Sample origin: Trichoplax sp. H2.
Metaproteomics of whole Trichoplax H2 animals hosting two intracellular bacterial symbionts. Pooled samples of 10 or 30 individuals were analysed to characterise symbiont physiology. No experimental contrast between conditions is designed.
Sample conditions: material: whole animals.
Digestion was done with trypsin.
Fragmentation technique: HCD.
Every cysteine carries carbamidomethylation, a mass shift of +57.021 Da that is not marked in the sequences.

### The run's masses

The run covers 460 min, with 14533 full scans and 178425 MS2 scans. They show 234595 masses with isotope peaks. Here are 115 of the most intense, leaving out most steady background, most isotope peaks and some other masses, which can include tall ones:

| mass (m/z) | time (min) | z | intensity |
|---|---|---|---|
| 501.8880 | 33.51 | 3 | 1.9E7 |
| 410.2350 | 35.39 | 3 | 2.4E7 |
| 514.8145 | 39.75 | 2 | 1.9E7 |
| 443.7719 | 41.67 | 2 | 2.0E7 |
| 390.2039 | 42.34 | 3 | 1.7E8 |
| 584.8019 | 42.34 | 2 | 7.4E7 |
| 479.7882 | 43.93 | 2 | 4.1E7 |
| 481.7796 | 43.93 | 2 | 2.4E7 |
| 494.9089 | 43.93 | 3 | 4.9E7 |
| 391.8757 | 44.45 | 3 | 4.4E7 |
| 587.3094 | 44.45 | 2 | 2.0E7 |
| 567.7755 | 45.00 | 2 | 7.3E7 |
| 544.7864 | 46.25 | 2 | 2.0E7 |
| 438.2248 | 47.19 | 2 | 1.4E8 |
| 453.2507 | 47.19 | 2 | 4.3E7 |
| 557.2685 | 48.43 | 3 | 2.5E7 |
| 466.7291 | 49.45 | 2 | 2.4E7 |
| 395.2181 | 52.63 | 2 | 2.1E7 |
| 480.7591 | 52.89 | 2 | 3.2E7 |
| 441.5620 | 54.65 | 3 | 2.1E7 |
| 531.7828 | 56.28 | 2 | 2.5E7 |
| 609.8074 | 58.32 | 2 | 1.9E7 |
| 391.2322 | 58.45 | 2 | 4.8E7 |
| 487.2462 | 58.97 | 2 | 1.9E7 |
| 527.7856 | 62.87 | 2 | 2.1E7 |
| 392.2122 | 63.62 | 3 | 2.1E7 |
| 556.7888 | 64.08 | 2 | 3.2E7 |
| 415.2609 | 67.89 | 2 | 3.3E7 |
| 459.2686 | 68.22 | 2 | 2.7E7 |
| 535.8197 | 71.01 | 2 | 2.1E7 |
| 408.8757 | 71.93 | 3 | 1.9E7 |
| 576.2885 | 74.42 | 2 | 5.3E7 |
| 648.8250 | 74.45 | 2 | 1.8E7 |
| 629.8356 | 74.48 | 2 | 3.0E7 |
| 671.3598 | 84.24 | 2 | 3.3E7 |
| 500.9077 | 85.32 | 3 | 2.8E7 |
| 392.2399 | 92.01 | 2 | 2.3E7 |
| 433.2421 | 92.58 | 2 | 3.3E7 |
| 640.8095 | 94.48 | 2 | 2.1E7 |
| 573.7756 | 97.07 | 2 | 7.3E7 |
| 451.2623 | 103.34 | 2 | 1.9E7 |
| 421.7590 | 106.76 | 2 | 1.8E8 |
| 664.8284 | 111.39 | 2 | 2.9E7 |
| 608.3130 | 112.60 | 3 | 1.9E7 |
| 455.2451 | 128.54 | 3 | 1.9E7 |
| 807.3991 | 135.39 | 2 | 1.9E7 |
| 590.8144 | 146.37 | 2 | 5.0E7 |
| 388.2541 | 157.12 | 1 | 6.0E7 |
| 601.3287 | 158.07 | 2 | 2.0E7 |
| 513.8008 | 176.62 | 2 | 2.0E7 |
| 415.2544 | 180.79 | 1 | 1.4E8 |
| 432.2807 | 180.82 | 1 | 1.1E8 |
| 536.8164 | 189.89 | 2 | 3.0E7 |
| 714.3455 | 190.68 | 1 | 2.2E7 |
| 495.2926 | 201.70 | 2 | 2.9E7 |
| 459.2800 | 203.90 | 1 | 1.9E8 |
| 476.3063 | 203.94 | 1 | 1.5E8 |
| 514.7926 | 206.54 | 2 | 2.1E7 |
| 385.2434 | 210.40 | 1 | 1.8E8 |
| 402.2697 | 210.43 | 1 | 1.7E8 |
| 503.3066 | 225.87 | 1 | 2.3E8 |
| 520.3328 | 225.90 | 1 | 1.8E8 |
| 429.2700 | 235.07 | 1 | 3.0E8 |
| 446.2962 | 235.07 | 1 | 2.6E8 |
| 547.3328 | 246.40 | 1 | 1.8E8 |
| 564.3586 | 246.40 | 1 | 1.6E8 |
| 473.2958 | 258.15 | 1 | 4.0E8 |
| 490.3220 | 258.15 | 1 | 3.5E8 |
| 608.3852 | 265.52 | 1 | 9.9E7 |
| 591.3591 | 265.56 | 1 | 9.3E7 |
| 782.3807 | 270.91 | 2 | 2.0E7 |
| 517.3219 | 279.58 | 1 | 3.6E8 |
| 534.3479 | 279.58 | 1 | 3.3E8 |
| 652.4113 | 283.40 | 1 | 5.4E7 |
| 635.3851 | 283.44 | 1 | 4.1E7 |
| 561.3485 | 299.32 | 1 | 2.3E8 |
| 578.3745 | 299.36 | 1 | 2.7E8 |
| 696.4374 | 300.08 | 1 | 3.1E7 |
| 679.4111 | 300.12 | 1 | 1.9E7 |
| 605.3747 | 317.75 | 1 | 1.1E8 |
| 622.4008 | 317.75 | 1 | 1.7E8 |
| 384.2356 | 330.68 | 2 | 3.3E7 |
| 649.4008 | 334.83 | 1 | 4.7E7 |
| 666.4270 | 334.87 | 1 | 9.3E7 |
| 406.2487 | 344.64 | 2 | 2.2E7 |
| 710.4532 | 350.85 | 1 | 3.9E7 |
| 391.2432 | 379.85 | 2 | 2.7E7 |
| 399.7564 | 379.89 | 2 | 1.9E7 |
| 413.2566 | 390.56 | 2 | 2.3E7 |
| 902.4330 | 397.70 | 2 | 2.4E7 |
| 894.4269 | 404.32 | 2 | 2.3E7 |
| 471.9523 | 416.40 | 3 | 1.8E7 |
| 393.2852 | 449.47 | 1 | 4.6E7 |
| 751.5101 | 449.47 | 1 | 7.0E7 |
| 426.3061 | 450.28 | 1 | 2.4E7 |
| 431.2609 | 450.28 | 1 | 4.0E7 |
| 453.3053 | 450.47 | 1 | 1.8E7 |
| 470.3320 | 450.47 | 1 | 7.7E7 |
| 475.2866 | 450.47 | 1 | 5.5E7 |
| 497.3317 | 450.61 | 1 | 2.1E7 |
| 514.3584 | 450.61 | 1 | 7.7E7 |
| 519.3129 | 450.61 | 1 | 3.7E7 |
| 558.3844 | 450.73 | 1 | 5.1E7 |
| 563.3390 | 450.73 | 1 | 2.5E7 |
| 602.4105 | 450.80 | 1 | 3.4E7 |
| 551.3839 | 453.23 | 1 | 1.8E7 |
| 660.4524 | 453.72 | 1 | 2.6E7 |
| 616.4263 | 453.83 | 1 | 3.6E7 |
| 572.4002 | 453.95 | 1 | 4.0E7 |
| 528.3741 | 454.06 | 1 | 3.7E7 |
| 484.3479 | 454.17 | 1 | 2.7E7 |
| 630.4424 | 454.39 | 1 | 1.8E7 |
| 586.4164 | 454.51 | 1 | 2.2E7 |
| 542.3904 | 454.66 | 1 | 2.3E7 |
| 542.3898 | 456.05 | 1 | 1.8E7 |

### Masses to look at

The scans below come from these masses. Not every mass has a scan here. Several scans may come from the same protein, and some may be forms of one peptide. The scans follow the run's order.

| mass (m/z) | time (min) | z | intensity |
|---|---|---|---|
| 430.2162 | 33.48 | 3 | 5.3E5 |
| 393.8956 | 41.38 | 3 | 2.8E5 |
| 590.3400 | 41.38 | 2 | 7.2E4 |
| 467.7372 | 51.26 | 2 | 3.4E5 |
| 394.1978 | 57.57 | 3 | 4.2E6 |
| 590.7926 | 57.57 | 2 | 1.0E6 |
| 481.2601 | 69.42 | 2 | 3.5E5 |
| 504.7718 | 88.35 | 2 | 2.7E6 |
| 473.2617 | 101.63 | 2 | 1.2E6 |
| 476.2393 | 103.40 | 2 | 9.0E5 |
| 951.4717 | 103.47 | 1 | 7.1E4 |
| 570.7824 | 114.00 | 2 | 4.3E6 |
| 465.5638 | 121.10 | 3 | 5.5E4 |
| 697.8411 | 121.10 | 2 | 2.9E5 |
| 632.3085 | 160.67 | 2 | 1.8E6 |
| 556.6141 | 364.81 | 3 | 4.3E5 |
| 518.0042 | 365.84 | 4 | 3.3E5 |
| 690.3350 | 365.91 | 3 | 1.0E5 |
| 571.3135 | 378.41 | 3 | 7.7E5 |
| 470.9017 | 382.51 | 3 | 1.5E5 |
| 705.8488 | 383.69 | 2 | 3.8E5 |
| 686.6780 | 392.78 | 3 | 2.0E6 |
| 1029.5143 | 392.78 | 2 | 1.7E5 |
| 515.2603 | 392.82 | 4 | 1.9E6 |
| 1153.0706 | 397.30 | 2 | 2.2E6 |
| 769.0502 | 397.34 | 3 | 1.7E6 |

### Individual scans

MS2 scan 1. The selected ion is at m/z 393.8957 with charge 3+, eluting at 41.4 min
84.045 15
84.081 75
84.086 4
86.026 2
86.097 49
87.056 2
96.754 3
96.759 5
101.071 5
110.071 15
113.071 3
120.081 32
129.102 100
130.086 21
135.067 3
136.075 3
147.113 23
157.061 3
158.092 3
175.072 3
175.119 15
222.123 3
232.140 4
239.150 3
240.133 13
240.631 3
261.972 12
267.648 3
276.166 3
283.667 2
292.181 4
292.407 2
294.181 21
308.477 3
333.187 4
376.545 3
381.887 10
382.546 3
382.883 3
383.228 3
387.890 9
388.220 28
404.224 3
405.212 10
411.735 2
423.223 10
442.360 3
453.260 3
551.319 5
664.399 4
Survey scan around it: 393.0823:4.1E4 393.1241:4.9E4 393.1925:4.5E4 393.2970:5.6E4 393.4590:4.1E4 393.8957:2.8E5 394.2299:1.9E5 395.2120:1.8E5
Fragment matches:
147.113  y1 +K
294.181  y2 +F
423.223  y3 +E
551.319  y4 +K
276.166  y4^2+
664.399  y5 +L
383.228  y6^2+ +T
411.735  y7^2+ +G
129.102  y1-H2O
130.086  y1-NH3
405.212  y3-H2O
267.648  y4-NH3^2+
453.260  y8-H2O^2+
239.150  b2-H2O
240.133  b2-NH3
120.081  b2-H2O^2+
101.071  a1
387.890  prec-H2O^3+
388.220  prec-NH3^3+
84.045  Imm-E-H2O
84.081  Imm-K-NH3
86.097  Imm-L/I
First choice: QKTGTLKEFK
Confidence: 99%
Competing matches: none
Source protein: glycine hydroxymethyltransferase (TRIADDRAFT_53932, B3RMF1, Trichoplax adhaerens)

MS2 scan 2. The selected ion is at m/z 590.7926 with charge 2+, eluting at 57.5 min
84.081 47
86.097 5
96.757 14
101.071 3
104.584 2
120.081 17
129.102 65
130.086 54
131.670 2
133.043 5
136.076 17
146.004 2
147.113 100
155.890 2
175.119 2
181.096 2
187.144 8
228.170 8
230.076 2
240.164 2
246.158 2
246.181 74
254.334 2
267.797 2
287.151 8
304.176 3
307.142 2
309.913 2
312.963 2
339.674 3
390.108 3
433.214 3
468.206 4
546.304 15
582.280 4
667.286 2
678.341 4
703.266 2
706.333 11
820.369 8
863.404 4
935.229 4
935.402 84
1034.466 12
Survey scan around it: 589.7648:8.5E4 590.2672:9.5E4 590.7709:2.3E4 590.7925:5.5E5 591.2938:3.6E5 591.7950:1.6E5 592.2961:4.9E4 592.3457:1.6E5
Fragment matches:
147.113  y1 +K
246.181  y2 +V
304.176  b2 +FR
433.214  b3 +E
546.304  b4 +I
706.333  b5 +C
820.369  b6 +N
935.402  b7 +D
468.206  b7^2+
1034.466  b8 +V
129.102  y1-H2O
130.086  y1-NH3
228.170  y2-H2O
287.151  b2-NH3
678.341  a5
582.280  prec-NH3^2+
230.076  ND internal
390.108  CND internal
84.081  Imm-K-NH3
86.097  Imm-L/I
120.081  Imm-F
133.043  Imm-C(cam)
First choice: FREICNDVK
Confidence: 99%
Competing matches: none
Source protein: glycine hydroxymethyltransferase (TRIADDRAFT_53932, B3RMF1, Trichoplax adhaerens)

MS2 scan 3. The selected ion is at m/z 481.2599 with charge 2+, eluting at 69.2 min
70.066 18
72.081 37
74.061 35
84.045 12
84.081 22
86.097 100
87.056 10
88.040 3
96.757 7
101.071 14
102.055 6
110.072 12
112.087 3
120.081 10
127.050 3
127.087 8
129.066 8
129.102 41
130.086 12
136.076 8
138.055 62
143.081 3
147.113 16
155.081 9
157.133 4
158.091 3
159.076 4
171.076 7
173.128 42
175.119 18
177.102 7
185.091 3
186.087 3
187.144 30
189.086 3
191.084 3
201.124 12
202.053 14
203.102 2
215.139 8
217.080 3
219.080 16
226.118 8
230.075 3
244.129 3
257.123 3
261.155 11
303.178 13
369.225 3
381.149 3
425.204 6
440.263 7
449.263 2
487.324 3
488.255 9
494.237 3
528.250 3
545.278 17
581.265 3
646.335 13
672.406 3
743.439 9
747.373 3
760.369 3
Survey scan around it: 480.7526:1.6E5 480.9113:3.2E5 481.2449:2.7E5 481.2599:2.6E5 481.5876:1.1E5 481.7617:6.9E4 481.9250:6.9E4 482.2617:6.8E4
Fragment matches:
147.113  y1 +K
261.155  y2 +N
487.324  y4 +LL
672.406  y6 +NA
743.439  y7 +A
219.080  b2 +AM[Oxidation]
129.102  y1-H2O
130.086  y1-NH3
244.129  y2-NH3
155.081  b2-CH4SO
226.118  b3-CH4SO
191.084  a2
449.263  prec-CH4SO^2+
257.123  ANA internal
84.081  Imm-K-NH3
86.097  Imm-L/I
87.056  Imm-N
First choice: AM[Oxidation]ANALLNK
Confidence: 99%
Competing matches: none
Source protein: glycine hydroxymethyltransferase (TRIADDRAFT_53932, B3RMF1, Trichoplax adhaerens)
Probably co-isolated: GGHELSLTTGNAGAR, charge 3, m/z 480.91; its peaks: y1 175.119, y3 303.178, b4 381.149, y5 488.255, b5 494.237, y6 545.278, b6 581.265, y8 747.373

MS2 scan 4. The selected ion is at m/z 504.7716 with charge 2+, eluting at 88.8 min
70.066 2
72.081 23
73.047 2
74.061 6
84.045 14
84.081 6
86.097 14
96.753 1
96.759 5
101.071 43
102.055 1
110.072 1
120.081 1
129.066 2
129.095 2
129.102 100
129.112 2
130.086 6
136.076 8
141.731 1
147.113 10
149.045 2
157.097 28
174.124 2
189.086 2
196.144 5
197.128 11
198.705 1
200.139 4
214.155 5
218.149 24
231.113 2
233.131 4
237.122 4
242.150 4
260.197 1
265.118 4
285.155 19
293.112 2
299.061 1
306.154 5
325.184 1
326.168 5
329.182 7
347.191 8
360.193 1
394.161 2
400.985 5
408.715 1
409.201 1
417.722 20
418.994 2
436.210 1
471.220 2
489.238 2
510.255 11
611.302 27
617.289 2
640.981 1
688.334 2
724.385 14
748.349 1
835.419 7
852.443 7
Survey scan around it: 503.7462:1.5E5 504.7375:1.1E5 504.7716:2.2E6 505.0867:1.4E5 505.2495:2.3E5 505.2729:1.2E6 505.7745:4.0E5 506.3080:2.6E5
Fragment matches:
147.113  y1 +K
218.149  y2 +A
347.191  y3 +E
510.255  y4 +Y
611.302  y5 +T
306.154  y5^2+
724.385  y6 +I
852.443  y7 +Q
157.097  b2 +GV
285.155  b3 +Q
130.086  y1-NH3
200.139  y2-H2O
329.182  y3-H2O
835.419  y7-NH3
417.722  y7-H2O^2+
129.102  a2
214.155  QI-CO internal
237.122  TY-CO internal
242.150  QI internal
265.118  TY internal
293.112  YE internal
394.161  TYE internal
72.081  Imm-V
74.061  Imm-T
84.045  Imm-E-H2O
84.081  Imm-K-NH3
86.097  Imm-L/I
101.071  Imm-Q
102.055  Imm-E
136.076  Imm-Y
First choice: GVQITYEAK
Confidence: 99%
Competing matches: none
Source protein: glycine hydroxymethyltransferase (TRIADDRAFT_53932, B3RMF1, Trichoplax adhaerens)

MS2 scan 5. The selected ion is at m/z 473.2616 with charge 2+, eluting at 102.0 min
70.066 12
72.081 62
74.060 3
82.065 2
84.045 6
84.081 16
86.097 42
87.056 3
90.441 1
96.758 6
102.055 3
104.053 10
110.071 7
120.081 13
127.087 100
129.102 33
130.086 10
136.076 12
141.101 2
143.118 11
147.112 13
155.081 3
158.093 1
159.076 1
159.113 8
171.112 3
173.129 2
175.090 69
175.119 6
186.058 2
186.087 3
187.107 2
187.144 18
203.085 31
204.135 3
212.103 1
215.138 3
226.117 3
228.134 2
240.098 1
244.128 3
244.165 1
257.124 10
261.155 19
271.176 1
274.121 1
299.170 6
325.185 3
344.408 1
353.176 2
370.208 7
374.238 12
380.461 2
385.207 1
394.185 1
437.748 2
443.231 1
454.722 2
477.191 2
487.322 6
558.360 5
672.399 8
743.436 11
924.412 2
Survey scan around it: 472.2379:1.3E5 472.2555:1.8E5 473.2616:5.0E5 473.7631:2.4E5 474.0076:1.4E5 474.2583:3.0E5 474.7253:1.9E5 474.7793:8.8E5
Compared with scan 3, the neutral mass is about 16.00 Da lighter. The peaks in common include scan 3's y1, y2, y4, y6 and y7. Shifted by that mass: scan 3's b2 to 203.085.
Fragment matches:
147.112  y1 +K
261.155  y2 +N
374.238  y3 +L
487.322  y4 +L
244.165  y4^2+
558.360  y5 +A
672.399  y6 +N
743.436  y7 +A
437.748  y8^2+ +M
203.085  b2 +AM
274.121  b3 +A
129.102  y1-H2O
130.086  y1-NH3
244.128  y2-NH3
175.090  a2
257.124  ANA internal
299.170  NAL internal
370.208  ANAL internal
84.081  Imm-K-NH3
86.097  Imm-L/I
87.056  Imm-N
104.053  Imm-M
First choice: AMANALLNK
Confidence: 99%
Competing matches: none
Source protein: glycine hydroxymethyltransferase (TRIADDRAFT_53932, B3RMF1, Trichoplax adhaerens)

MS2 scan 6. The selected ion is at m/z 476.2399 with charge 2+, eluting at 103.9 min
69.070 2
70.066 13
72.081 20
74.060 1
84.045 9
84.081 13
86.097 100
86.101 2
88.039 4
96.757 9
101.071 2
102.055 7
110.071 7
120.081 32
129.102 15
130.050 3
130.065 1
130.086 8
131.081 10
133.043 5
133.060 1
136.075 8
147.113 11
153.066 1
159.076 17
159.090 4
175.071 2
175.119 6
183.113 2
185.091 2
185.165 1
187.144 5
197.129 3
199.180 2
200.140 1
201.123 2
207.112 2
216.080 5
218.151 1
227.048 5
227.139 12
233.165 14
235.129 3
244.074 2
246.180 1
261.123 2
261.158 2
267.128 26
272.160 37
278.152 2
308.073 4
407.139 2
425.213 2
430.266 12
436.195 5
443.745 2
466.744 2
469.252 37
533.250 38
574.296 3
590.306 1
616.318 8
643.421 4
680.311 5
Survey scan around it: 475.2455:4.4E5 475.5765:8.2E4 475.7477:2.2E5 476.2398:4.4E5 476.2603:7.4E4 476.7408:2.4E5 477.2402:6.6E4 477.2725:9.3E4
Fragment matches:
175.119  y1 +R
436.195  y4 +GGM[Oxidation]
533.250  y5 +P
267.128  y5^2+
680.311  y6 +F
159.076  b2 +SA
272.160  b3 +L
469.252  y5-CH4SO
235.129  y5-CH4SO^2+
616.318  y6-CH4SO
131.081  a2
233.165  LF-CO internal
261.158  LF internal
70.066  Imm-P
86.097  Imm-L/I
120.081  Imm-F
First choice: SALFPGGM[Oxidation]R
Confidence: 98%
Competing matches: none
Source protein: glycine hydroxymethyltransferase (TRIADDRAFT_53932, B3RMF1, Trichoplax adhaerens)

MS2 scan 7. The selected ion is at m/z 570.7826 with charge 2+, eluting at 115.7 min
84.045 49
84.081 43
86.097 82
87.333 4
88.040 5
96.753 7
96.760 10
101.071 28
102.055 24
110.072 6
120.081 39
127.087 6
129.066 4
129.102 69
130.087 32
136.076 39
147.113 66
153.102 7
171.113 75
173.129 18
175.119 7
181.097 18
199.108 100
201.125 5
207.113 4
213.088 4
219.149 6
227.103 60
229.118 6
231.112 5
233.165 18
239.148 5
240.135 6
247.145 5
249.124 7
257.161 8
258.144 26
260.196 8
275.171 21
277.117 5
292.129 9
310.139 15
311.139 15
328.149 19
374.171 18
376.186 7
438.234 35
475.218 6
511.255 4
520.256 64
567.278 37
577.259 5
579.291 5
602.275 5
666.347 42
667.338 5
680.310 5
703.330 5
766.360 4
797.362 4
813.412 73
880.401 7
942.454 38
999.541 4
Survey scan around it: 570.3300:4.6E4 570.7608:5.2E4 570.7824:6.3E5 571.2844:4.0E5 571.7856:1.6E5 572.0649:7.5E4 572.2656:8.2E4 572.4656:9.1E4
Fragment matches:
147.113  y1 +K
275.171  y2 +Q
438.234  y3 +Y
567.278  y4 +E
666.347  y5 +V
813.412  y6 +F
942.454  y7 +E
520.256  y8^2+ +P
199.108  b2 +TP
328.149  b3 +E
475.218  b4 +F
703.330  b6 +VE
129.102  y1-H2O
130.087  y1-NH3
257.161  y2-H2O
258.144  y2-NH3
511.255  y8-H2O^2+
181.097  b2-H2O
310.139  b3-H2O
171.113  a2
201.125  VE-CO internal
219.149  FV-CO internal
227.103  PE internal
229.118  VE internal
247.145  FV internal
249.124  EF-CO internal
277.117  EF internal
292.129  YQ internal
374.171  PEF internal
376.186  EFV internal
84.045  Imm-E-H2O
84.081  Imm-K-NH3
101.071  Imm-Q
102.055  Imm-E
120.081  Imm-F
136.076  Imm-Y
First choice: TPEFVEYQK
Confidence: 99%
Competing matches: none
Source protein: glycine hydroxymethyltransferase (TRIADDRAFT_53932, B3RMF1, Trichoplax adhaerens)

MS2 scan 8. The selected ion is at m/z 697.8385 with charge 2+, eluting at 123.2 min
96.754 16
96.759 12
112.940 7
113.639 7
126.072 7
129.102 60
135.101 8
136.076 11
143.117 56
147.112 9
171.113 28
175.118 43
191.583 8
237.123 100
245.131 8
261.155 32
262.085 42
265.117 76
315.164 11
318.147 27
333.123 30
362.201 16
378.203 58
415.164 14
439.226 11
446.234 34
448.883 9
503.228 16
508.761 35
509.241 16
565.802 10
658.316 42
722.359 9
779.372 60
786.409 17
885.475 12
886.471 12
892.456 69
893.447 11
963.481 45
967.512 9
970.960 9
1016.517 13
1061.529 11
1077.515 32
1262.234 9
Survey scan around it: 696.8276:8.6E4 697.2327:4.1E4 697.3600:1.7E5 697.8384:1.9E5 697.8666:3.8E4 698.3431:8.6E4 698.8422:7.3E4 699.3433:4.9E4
Fragment matches:
147.112  y1 +K
261.155  y2 +N
362.201  y3 +T
722.359  y6 +SCL
779.372  y7 +G
892.456  y8 +L
963.481  y9 +A
1077.515  y10 +N
171.113  b2 +AV
318.147  b3 +M[Oxidation]
503.228  b5 +NA
129.102  y1-H2O
415.164  b4-NH3
439.226  b5-CH4SO
143.117  a2
333.123  M[Oxidation]NA internal
First choice: AVM[Oxidation]NALGSCLTNK
Confidence: 90%
Competing matches: none
Source protein: glycine hydroxymethyltransferase (TRIADDRAFT_53932, B3RMF1, Trichoplax adhaerens)
Probably co-isolated: TYIMVKPDGVDR, charge 2, m/z 697.36; its peaks: y1 175.118, b2 265.117, b3 378.203, y4 446.234, b4 509.241, y6 658.316, y7 786.409, y8 885.475, y9 1016.517

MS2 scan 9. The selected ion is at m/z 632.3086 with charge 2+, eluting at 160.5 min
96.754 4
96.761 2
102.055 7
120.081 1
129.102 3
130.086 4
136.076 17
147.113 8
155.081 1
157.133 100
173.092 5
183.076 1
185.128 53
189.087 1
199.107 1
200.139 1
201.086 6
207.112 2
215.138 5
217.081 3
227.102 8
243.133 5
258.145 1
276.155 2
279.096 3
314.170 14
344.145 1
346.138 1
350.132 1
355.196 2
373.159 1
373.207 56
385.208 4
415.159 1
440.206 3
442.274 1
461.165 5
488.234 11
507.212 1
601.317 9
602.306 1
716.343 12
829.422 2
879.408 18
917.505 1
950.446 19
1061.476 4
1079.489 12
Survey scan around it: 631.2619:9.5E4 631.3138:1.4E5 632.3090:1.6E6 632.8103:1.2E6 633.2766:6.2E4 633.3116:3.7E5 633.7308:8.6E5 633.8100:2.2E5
Fragment matches:
147.113  y1 +K
276.155  y2 +E
373.207  y3 +P
488.234  y4 +D
601.317  y5 +L
716.343  y6 +D
879.408  y7 +Y
440.206  y7^2+
950.446  y8 +A
1079.489  y9 +E
185.128  b2 +AL
314.170  b3 +E
385.208  b4 +A
129.102  y1-H2O
130.086  y1-NH3
258.145  y2-H2O
355.196  y3-H2O
1061.476  y9-H2O
157.133  a2
173.092  EA-CO internal
183.076  EA-H2O internal
199.107  PE-CO internal
201.086  EA internal
215.138  LE-CO internal
227.102  PE internal
243.133  LE internal
279.096  YD internal
344.145  DLD internal
350.132  AYD internal
102.055  Imm-E
136.076  Imm-Y
First choice: ALEAYDLDPEK
Confidence: 99%
Competing matches: none
Source protein: glycine hydroxymethyltransferase (TRIADDRAFT_53932, B3RMF1, Trichoplax adhaerens)

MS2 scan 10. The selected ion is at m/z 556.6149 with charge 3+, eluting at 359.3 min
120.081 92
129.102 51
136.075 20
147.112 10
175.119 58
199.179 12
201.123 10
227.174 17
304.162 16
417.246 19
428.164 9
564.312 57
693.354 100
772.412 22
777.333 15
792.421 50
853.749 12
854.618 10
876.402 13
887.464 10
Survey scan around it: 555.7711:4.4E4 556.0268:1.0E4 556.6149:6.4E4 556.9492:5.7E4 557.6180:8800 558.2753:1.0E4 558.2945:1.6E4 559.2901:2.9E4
Fragment matches:
175.119  y1 +R
304.162  y2 +E
417.246  y3 +I
564.312  y4 +F
693.354  y5 +E
792.421  y6 +V
777.333  b6
876.402  b7 +V
120.081  Imm-F
First choice: EKDFEQVVEFIER
Confidence: 98%
Competing matches: none
Source protein: glycine hydroxymethyltransferase (TRIADDRAFT_53932, B3RMF1, Trichoplax adhaerens)

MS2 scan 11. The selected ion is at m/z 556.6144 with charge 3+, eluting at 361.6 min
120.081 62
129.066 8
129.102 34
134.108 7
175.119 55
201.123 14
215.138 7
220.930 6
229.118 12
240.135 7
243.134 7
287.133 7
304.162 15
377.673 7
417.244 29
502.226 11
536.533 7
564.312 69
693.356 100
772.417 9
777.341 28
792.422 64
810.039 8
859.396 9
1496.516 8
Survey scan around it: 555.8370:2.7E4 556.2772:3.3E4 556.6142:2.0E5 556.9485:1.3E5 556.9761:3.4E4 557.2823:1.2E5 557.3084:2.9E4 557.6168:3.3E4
The same precursor as scan 10, but 2 min later. Recurring here: that scan's b6, y1, y2, y3, y4, y5 and y6.
Fragment matches:
175.119  y1 +R
304.162  y2 +E
417.244  y3 +I
564.312  y4 +F
693.356  y5 +E
792.422  y6 +V
777.341  b6
287.133  y2-NH3
240.135  b2-H2O
502.226  b4-H2O
859.396  b7-NH3
201.123  VE-CO internal
215.138  IE-CO internal
229.118  VE internal
243.134  IE internal
120.081  Imm-F
First choice: EKDFEQVVEFIER
Confidence: 99%
Competing matches: none
Source protein: glycine hydroxymethyltransferase (TRIADDRAFT_53932, B3RMF1, Trichoplax adhaerens)

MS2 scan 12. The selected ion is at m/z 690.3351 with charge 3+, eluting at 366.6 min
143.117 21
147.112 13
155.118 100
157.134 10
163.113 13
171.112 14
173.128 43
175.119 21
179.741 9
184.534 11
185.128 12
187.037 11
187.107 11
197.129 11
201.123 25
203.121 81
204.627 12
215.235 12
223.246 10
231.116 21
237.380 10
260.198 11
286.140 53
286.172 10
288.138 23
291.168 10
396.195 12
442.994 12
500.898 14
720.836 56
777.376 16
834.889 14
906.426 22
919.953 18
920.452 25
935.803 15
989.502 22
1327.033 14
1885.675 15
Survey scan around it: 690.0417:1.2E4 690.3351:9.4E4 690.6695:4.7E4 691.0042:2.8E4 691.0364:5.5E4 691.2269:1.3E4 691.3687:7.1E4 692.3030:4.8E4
Fragment matches:
147.112  y1 +K
291.168  y3 +SG
720.836  y14^2+
777.376  y15^2+ +L
834.889  y16^2+ +D
919.953  y18^2+ +GL
231.116  b2 +VM
288.138  b3 +G
187.107  y2-NH3
203.121  a2
286.140  GLD internal
920.452  y18^2+ isotope
First choice: VMGLDLPDGGHLTHGFMSGK
Confidence: 90%
Competing matches: none
Source protein: glycine hydroxymethyltransferase (TRIADDRAFT_53932, B3RMF1, Trichoplax adhaerens)

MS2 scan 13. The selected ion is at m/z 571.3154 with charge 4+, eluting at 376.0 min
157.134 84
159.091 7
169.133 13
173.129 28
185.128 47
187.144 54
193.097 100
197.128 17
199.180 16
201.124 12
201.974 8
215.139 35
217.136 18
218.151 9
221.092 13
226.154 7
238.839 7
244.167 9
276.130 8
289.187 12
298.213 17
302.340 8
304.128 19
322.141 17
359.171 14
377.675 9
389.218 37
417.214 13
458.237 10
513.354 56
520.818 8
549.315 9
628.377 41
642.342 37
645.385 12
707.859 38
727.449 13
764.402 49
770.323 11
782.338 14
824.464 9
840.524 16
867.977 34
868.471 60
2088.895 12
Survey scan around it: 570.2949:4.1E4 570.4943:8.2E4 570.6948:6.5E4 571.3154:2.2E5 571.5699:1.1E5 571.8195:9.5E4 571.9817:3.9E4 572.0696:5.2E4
Fragment matches:
244.167  y2 +PK
513.354  y4 +LR
628.377  y5 +D
727.449  y6 +V
840.524  y7 +L
824.464  y15^2+
867.977  y16^2+ +S
221.092  b2 +GY
322.141  b3 +T
226.154  y2-H2O
304.128  b3-H2O
417.214  b4-H2O
193.097  a2
First choice: GYTLISGGTDNHLILVDLRPK
Confidence: 90%
Competing matches: none
Source protein: glycine hydroxymethyltransferase (TRIADDRAFT_53932, B3RMF1, Trichoplax adhaerens)

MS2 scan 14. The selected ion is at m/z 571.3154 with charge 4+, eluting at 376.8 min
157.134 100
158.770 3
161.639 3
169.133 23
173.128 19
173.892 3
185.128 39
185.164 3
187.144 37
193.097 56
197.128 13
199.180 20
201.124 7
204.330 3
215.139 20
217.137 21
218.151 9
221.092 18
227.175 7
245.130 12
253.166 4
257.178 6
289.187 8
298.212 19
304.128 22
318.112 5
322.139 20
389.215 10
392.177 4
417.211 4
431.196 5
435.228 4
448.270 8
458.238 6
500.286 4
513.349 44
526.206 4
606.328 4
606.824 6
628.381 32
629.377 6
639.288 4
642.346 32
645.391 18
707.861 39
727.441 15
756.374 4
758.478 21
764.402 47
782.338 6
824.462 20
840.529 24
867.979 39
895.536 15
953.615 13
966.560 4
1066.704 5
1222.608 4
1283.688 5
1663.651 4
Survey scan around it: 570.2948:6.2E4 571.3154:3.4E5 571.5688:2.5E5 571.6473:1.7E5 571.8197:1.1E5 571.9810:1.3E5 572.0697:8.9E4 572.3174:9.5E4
Same precursor as scan 13. Shared peaks include scan 13's b2, b3, y4, y5, y6, y7, y15^2+ and y16^2+.
Fragment matches:
513.349  y4
257.178  y4^2+
628.381  y5 +D
727.441  y6 +V
840.529  y7 +L
953.615  y8 +I
1066.704  y9 +L
824.462  y15^2+
867.979  y16^2+ +S
221.092  b2 +GY
322.139  b3 +T
435.228  b4 +L
304.128  b3-H2O
417.211  b4-H2O
193.097  a2
First choice: GYTLISGGTDNHLILVDLRPK
Confidence: 99%
Competing matches: none
Source protein: glycine hydroxymethyltransferase (TRIADDRAFT_53932, B3RMF1, Trichoplax adhaerens)

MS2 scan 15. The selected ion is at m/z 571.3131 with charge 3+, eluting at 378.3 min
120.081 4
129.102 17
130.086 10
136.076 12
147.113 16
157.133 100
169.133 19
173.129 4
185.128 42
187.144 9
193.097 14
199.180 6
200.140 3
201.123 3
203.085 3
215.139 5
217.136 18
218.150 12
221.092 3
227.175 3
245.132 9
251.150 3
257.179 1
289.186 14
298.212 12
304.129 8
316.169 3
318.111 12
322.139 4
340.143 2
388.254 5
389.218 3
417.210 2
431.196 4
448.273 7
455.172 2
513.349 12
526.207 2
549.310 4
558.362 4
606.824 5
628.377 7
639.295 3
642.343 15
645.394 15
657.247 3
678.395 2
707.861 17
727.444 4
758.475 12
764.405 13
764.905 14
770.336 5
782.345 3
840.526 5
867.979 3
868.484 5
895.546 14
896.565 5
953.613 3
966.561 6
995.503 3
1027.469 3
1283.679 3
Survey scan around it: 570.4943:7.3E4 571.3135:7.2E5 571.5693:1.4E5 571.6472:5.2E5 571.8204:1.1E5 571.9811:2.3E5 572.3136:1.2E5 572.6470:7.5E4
Fragment matches:
147.113  y1 +K
218.150  y2 +A
289.186  y3 +A
388.254  y4 +V
558.362  y6 +GL
645.394  y7 +S
758.475  y8 +I
895.546  y9 +H
448.273  y9^2+
549.310  y11^2+ +MA
606.824  y12^2+ +D
1283.679  y13 +A
642.343  y13^2+
707.861  y14^2+ +M
764.405  y15^2+ +L
185.128  b2 +AI
298.212  b3 +L
129.102  y1-H2O
130.086  y1-NH3
200.140  y2-H2O
201.123  y2-NH3
157.133  a2
199.180  IL-CO internal
203.085  MA internal
217.136  LM-CO internal
227.175  IL internal
245.132  LM internal
251.150  HI internal
316.169  LMA internal
318.111  MAD internal
340.143  MAH internal
431.196  LMAD internal
455.172  DMAH internal
764.905  y15^2+ isotope
First choice: AILMADMAHISGLVAAK
Confidence: 99%
Competing matches: none
Source protein: glycine hydroxymethyltransferase (TRIADDRAFT_53932, B3RMF1, Trichoplax adhaerens)

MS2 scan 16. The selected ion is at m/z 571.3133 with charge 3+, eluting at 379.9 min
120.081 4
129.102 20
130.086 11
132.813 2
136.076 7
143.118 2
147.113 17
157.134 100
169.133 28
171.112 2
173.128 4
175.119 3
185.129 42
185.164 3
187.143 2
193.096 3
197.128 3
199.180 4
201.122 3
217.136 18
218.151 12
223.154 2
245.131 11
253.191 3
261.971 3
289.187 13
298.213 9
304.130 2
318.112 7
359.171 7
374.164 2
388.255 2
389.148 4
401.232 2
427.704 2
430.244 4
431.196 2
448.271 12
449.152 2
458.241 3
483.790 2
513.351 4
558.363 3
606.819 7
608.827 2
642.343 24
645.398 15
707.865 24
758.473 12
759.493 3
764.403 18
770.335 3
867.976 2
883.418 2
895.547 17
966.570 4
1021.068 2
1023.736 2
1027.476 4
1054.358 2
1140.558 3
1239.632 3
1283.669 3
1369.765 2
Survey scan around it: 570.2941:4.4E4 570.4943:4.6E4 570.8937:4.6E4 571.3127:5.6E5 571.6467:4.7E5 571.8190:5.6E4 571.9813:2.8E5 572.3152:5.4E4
Same precursor as scan 15, but 2 min later. The peaks in common include that scan's y8, y9, y9^2+, y12^2+, y13, y13^2+, y14^2+ and y15^2+.
Fragment matches:
147.113  y1 +K
218.151  y2 +A
289.187  y3 +A
388.255  y4 +V
558.363  y6 +GL
645.398  y7 +S
758.473  y8 +I
895.547  y9 +H
448.271  y9^2+
966.570  y10 +A
483.790  y10^2+
606.819  y12^2+ +DM
1283.669  y13 +A
642.343  y13^2+
707.865  y14^2+ +M
764.403  y15^2+ +L
185.129  b2 +AI
298.213  b3 +L
129.102  y1-H2O
130.086  y1-NH3
201.122  y2-NH3
157.134  a2
143.118  GL-CO internal
171.112  GL internal
217.136  LM-CO internal
245.131  LM internal
318.112  MAD internal
389.148  ADMA internal
431.196  LMAD internal
449.152  MADM internal
First choice: AILMADMAHISGLVAAK
Confidence: 99%
Competing matches: none
Source protein: glycine hydroxymethyltransferase (TRIADDRAFT_53932, B3RMF1, Trichoplax adhaerens)

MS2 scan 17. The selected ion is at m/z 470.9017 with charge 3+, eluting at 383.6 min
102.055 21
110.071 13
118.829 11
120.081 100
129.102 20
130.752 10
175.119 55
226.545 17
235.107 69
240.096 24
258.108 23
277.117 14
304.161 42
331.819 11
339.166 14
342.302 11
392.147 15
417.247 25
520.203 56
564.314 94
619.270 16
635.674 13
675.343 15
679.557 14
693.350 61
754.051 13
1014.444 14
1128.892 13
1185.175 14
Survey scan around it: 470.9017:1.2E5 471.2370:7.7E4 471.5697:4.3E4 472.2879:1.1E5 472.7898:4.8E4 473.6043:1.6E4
Compared with scan 11, the neutral mass is about 257.14 Da lighter. The peaks in common include that scan's y1, y2, y3, y4 and y5. Shifted by that mass: that scan's b6 to 520.203 (b4 here).
Fragment matches:
175.119  y1 +R
304.161  y2 +E
417.247  y3 +I
564.314  y4 +F
693.350  y5 +E
392.147  b3 +DFE
520.203  b4 +Q
619.270  b5 +V
675.343  y5-H2O
235.107  a2
240.096  EQ-H2O internal
258.108  EQ internal
277.117  FE internal
102.055  Imm-E
120.081  Imm-F
First choice: DFEQVVEFIER
Confidence: 99%
Competing matches: none
Source protein: glycine hydroxymethyltransferase (TRIADDRAFT_53932, B3RMF1, Trichoplax adhaerens)

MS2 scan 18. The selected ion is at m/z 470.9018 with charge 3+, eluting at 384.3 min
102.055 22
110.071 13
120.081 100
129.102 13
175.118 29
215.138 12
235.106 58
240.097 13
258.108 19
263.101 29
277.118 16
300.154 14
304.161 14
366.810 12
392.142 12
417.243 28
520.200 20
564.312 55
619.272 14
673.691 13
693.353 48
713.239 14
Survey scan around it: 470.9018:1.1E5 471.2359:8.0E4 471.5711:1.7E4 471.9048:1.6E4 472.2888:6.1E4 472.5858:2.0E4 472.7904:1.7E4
Same precursor as scan 17. The peaks in common include scan 17's b3, b4, b5, y1, y2, y3, y4 and y5.
Fragment matches:
175.118  y1 +R
304.161  y2 +E
417.243  y3 +I
564.312  y4 +F
693.353  y5 +E
263.101  b2 +DF
392.142  b3 +E
520.200  b4 +Q
619.272  b5 +V
235.106  a2
240.097  EQ-H2O internal
258.108  EQ internal
277.118  FE internal
102.055  Imm-E
120.081  Imm-F
First choice: DFEQVVEFIER
Confidence: 99%
Competing matches: none
Source protein: glycine hydroxymethyltransferase (TRIADDRAFT_53932, B3RMF1, Trichoplax adhaerens)

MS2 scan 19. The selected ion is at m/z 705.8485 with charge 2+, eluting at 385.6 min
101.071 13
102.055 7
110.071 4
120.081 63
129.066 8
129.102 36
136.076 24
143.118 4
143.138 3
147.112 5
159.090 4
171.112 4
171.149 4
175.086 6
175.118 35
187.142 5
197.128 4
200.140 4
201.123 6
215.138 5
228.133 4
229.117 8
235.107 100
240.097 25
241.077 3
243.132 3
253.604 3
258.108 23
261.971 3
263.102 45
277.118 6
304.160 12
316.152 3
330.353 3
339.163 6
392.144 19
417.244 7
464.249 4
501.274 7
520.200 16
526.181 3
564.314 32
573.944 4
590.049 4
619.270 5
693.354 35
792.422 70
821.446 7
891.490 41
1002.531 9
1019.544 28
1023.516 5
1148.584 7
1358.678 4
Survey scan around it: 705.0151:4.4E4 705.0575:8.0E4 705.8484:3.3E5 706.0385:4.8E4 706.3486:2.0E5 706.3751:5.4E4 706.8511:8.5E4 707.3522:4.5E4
The same neutral mass as scan 17, in a different charge state, but 2 min later. Recurring here: that scan's b3, b4, b5, y1, y2, y3, y4 and y5.
Fragment matches:
175.118  y1 +R
304.160  y2 +E
417.244  y3 +I
564.314  y4 +F
693.354  y5 +E
792.422  y6 +V
891.490  y7 +V
1019.544  y8 +Q
1148.584  y9 +E
263.102  b2 +DF
392.144  b3 +E
520.200  b4 +Q
619.270  b5 +V
501.274  y8-H2O^2+
235.107  a2
200.140  QV-CO internal
201.123  VE-CO internal
215.138  IE-CO internal
228.133  QV internal
229.117  VE internal
240.097  EQ-H2O internal
243.132  IE internal
258.108  EQ internal
277.118  FE internal
101.071  Imm-Q
102.055  Imm-E
120.081  Imm-F
First choice: DFEQVVEFIER
Confidence: 99%
Competing matches: none
Source protein: glycine hydroxymethyltransferase (TRIADDRAFT_53932, B3RMF1, Trichoplax adhaerens)

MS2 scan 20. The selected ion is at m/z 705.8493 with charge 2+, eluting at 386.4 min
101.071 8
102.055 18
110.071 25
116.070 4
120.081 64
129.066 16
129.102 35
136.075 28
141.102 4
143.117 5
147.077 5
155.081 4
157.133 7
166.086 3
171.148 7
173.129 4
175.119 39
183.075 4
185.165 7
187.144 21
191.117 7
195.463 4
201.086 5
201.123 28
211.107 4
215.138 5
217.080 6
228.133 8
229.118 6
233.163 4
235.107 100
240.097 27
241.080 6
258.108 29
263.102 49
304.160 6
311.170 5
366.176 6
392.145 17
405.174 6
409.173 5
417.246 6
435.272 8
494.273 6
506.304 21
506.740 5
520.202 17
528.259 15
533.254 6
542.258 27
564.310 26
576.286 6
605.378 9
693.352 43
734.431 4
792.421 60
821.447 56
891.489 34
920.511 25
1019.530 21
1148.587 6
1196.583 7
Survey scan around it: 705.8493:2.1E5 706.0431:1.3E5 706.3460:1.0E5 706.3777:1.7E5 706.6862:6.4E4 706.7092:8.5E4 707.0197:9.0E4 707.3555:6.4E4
The same neutral mass as scan 18, in a different charge state, but 2 min later. The peaks in common include scan 18's b2, b3, b4, y1, y2, y3, y4 and y5.
Fragment matches:
175.119  y1 +R
304.160  y2 +E
417.246  y3 +I
564.310  y4 +F
693.352  y5 +E
792.421  y6 +V
891.489  y7 +V
1148.587  y9 +EQ
263.102  b2 +DF
392.145  b3 +E
520.202  b4 +Q
235.107  a2
228.133  QV internal
240.097  EQ-H2O internal
258.108  EQ internal
405.174  FEQ internal
101.071  Imm-Q
102.055  Imm-E
120.081  Imm-F
First choice: DFEQVVEFIER
Confidence: 99%
Competing matches: none
Source protein: glycine hydroxymethyltransferase (TRIADDRAFT_53932, B3RMF1, Trichoplax adhaerens)
Probably co-isolated: DLHKPYEEALVSEVAFLR, charge 3, m/z 706.04; its peaks: b2 229.118, b3 366.176, y3 435.272, b4 494.273, y4 506.304, y5 605.378, y7 821.447, y8 920.511, b10 1196.583

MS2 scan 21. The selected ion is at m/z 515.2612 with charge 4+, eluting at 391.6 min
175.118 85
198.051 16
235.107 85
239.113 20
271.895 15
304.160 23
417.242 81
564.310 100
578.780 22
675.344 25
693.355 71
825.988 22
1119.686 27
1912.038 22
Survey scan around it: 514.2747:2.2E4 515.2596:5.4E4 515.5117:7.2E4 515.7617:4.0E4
Relative to scan 10, this peptide measures about 390.19 Da heavier. Recurring here: scan 10's y1, y2, y3, y4 and y5.
Fragment matches:
175.118  y1 +R
304.160  y2 +E
417.242  y3 +I
564.310  y4 +F
693.355  y5 +E
675.344  y5-H2O
235.107  a2
First choice: DFKEKDFEQVVEFIER
Confidence: 90%
Competing matches: none
Source protein: glycine hydroxymethyltransferase (TRIADDRAFT_53932, B3RMF1, Trichoplax adhaerens)

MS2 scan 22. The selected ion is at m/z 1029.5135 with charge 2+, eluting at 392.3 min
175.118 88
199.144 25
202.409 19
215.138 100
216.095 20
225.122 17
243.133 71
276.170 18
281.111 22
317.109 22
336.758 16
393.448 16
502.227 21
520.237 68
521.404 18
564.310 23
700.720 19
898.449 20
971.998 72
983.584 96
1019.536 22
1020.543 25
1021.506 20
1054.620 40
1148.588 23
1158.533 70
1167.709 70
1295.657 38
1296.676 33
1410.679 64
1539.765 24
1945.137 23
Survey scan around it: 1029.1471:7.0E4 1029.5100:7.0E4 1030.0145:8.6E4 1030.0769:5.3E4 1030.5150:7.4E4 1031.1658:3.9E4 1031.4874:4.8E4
Relative to scan 20, this peptide measures about 647.33 Da heavier. Recurring here: scan 20's y1, y4 and y9.
Fragment matches:
175.118  y1 +R
564.310  y4 +FIE
1019.536  y8
1148.588  y9 +E
1295.657  y10 +F
1410.679  y11 +D
898.449  y14^2+ +KEK
971.998  y15^2+ +F
520.237  b4
502.227  b4-H2O
1020.543  y8 isotope
First choice: DFKEKDFEQVVEFIER
Confidence: 99%
Competing matches: none
Source protein: glycine hydroxymethyltransferase (TRIADDRAFT_53932, B3RMF1, Trichoplax adhaerens)

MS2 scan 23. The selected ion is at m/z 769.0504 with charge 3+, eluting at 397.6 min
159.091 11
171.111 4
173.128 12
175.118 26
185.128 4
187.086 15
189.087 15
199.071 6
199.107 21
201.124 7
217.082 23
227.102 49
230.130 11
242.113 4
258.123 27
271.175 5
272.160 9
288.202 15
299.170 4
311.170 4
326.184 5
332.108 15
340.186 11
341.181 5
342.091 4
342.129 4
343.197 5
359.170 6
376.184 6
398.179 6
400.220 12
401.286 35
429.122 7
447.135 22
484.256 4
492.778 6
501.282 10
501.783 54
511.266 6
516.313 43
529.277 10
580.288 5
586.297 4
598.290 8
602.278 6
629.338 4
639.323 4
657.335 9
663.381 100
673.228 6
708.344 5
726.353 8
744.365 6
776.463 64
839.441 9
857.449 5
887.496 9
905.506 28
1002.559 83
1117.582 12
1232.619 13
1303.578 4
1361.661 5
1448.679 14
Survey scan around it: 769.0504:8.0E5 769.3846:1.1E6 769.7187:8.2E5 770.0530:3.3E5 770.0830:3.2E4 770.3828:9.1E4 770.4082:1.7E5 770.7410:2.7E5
Fragment matches:
175.118  y1 +R
288.202  y2 +I
401.286  y3 +I
516.313  y4 +D
663.381  y5 +F
776.463  y6 +L
905.506  y7 +E
1002.559  y8 +P
501.783  y8^2+
1117.582  y9 +D
1232.619  y10 +D
1361.661  y11 +E
1448.679  y12 +S
258.123  b2 +AW
359.170  b3 +T
529.277  b5 +GL
657.335  b6 +Q
744.365  b7 +S
857.449  b8 +I
1303.578  b12
271.175  y2-NH3
887.496  y7-H2O
492.778  y8-H2O^2+
398.179  b4-H2O
511.266  b5-H2O
639.323  b6-H2O
726.353  b7-H2O
839.441  b8-H2O
230.130  a2
501.282  a5
629.338  a6
171.111  GL internal
173.128  SI-CO internal
189.087  SE-CO internal
199.071  SE-H2O internal
199.107  PE-CO internal
201.124  SI internal
217.082  SE internal
227.102  PE internal
272.160  TGL internal
299.170  GLQ internal
332.108  SED internal
340.186  PEL internal
342.129  DPE internal
376.184  LFD internal
400.220  TGLQ internal
447.135  SEDD internal
602.278  PELFD internal
159.091  Imm-W
First choice: AWTGLQSISEDDPELFDIIR
Confidence: 99%
Competing matches: none
Source protein: glycine hydroxymethyltransferase (TRIADDRAFT_53932, B3RMF1, Trichoplax adhaerens)

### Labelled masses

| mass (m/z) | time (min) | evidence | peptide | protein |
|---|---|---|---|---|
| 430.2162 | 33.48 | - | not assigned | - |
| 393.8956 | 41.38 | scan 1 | QKTGTLKEFK | glycine hydroxymethyltransferase (B3RMF1) |
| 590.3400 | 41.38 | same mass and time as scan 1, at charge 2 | QKTGTLKEFK | glycine hydroxymethyltransferase (B3RMF1) |
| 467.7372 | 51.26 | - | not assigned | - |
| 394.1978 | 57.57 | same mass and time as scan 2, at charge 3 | FREICNDVK | glycine hydroxymethyltransferase (B3RMF1) |
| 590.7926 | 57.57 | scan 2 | FREICNDVK | glycine hydroxymethyltransferase (B3RMF1) |
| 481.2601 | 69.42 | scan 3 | AM[Oxidation]ANALLNK | glycine hydroxymethyltransferase (B3RMF1) |
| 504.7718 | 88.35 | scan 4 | GVQITYEAK | glycine hydroxymethyltransferase (B3RMF1) |
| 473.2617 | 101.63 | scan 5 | AMANALLNK | glycine hydroxymethyltransferase (B3RMF1) |
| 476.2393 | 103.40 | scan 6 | SALFPGGM[Oxidation]R | glycine hydroxymethyltransferase (B3RMF1) |
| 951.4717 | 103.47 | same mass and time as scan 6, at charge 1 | SALFPGGM[Oxidation]R | glycine hydroxymethyltransferase (B3RMF1) |
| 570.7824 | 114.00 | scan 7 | TPEFVEYQK | glycine hydroxymethyltransferase (B3RMF1) |
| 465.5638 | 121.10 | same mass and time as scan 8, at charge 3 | AVM[Oxidation]NALGSCLTNK | glycine hydroxymethyltransferase (B3RMF1) |
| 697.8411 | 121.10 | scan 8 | AVM[Oxidation]NALGSCLTNK | glycine hydroxymethyltransferase (B3RMF1) |
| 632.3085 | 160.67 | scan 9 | ALEAYDLDPEK | glycine hydroxymethyltransferase (B3RMF1) |
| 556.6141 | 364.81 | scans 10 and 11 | EKDFEQVVEFIER | glycine hydroxymethyltransferase (B3RMF1) |
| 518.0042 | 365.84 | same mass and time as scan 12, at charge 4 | VMGLDLPDGGHLTHGFMSGK | glycine hydroxymethyltransferase (B3RMF1) |
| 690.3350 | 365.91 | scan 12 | VMGLDLPDGGHLTHGFMSGK | glycine hydroxymethyltransferase (B3RMF1) |
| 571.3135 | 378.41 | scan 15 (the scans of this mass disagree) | AILMADMAHISGLVAAK | glycine hydroxymethyltransferase (B3RMF1) |
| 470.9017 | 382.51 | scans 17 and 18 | DFEQVVEFIER | glycine hydroxymethyltransferase (B3RMF1) |
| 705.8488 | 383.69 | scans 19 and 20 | DFEQVVEFIER | glycine hydroxymethyltransferase (B3RMF1) |
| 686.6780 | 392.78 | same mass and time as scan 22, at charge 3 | DFKEKDFEQVVEFIER | glycine hydroxymethyltransferase (B3RMF1) |
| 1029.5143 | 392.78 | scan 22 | DFKEKDFEQVVEFIER | glycine hydroxymethyltransferase (B3RMF1) |
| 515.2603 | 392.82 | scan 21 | DFKEKDFEQVVEFIER | glycine hydroxymethyltransferase (B3RMF1) |
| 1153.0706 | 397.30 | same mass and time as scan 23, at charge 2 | AWTGLQSISEDDPELFDIIR | glycine hydroxymethyltransferase (B3RMF1) |
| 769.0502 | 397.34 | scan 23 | AWTGLQSISEDDPELFDIIR | glycine hydroxymethyltransferase (B3RMF1) |

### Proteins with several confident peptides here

- Scans 1, 2, 3, 4, 5, 6, 7, 8, 9, 10, 11, 12, 13, 14, 15, 16, 17, 18, 19, 20, 21, 22 and 23: 15 peptides of glycine hydroxymethyltransferase (TRIADDRAFT_53932, B3RMF1, Trichoplax adhaerens). These scans cover residues 32-51, 73-85, 113-123, 151-170, 293-318, 373-381, 389-418, 446-454 and 464-498 of its 532 residues.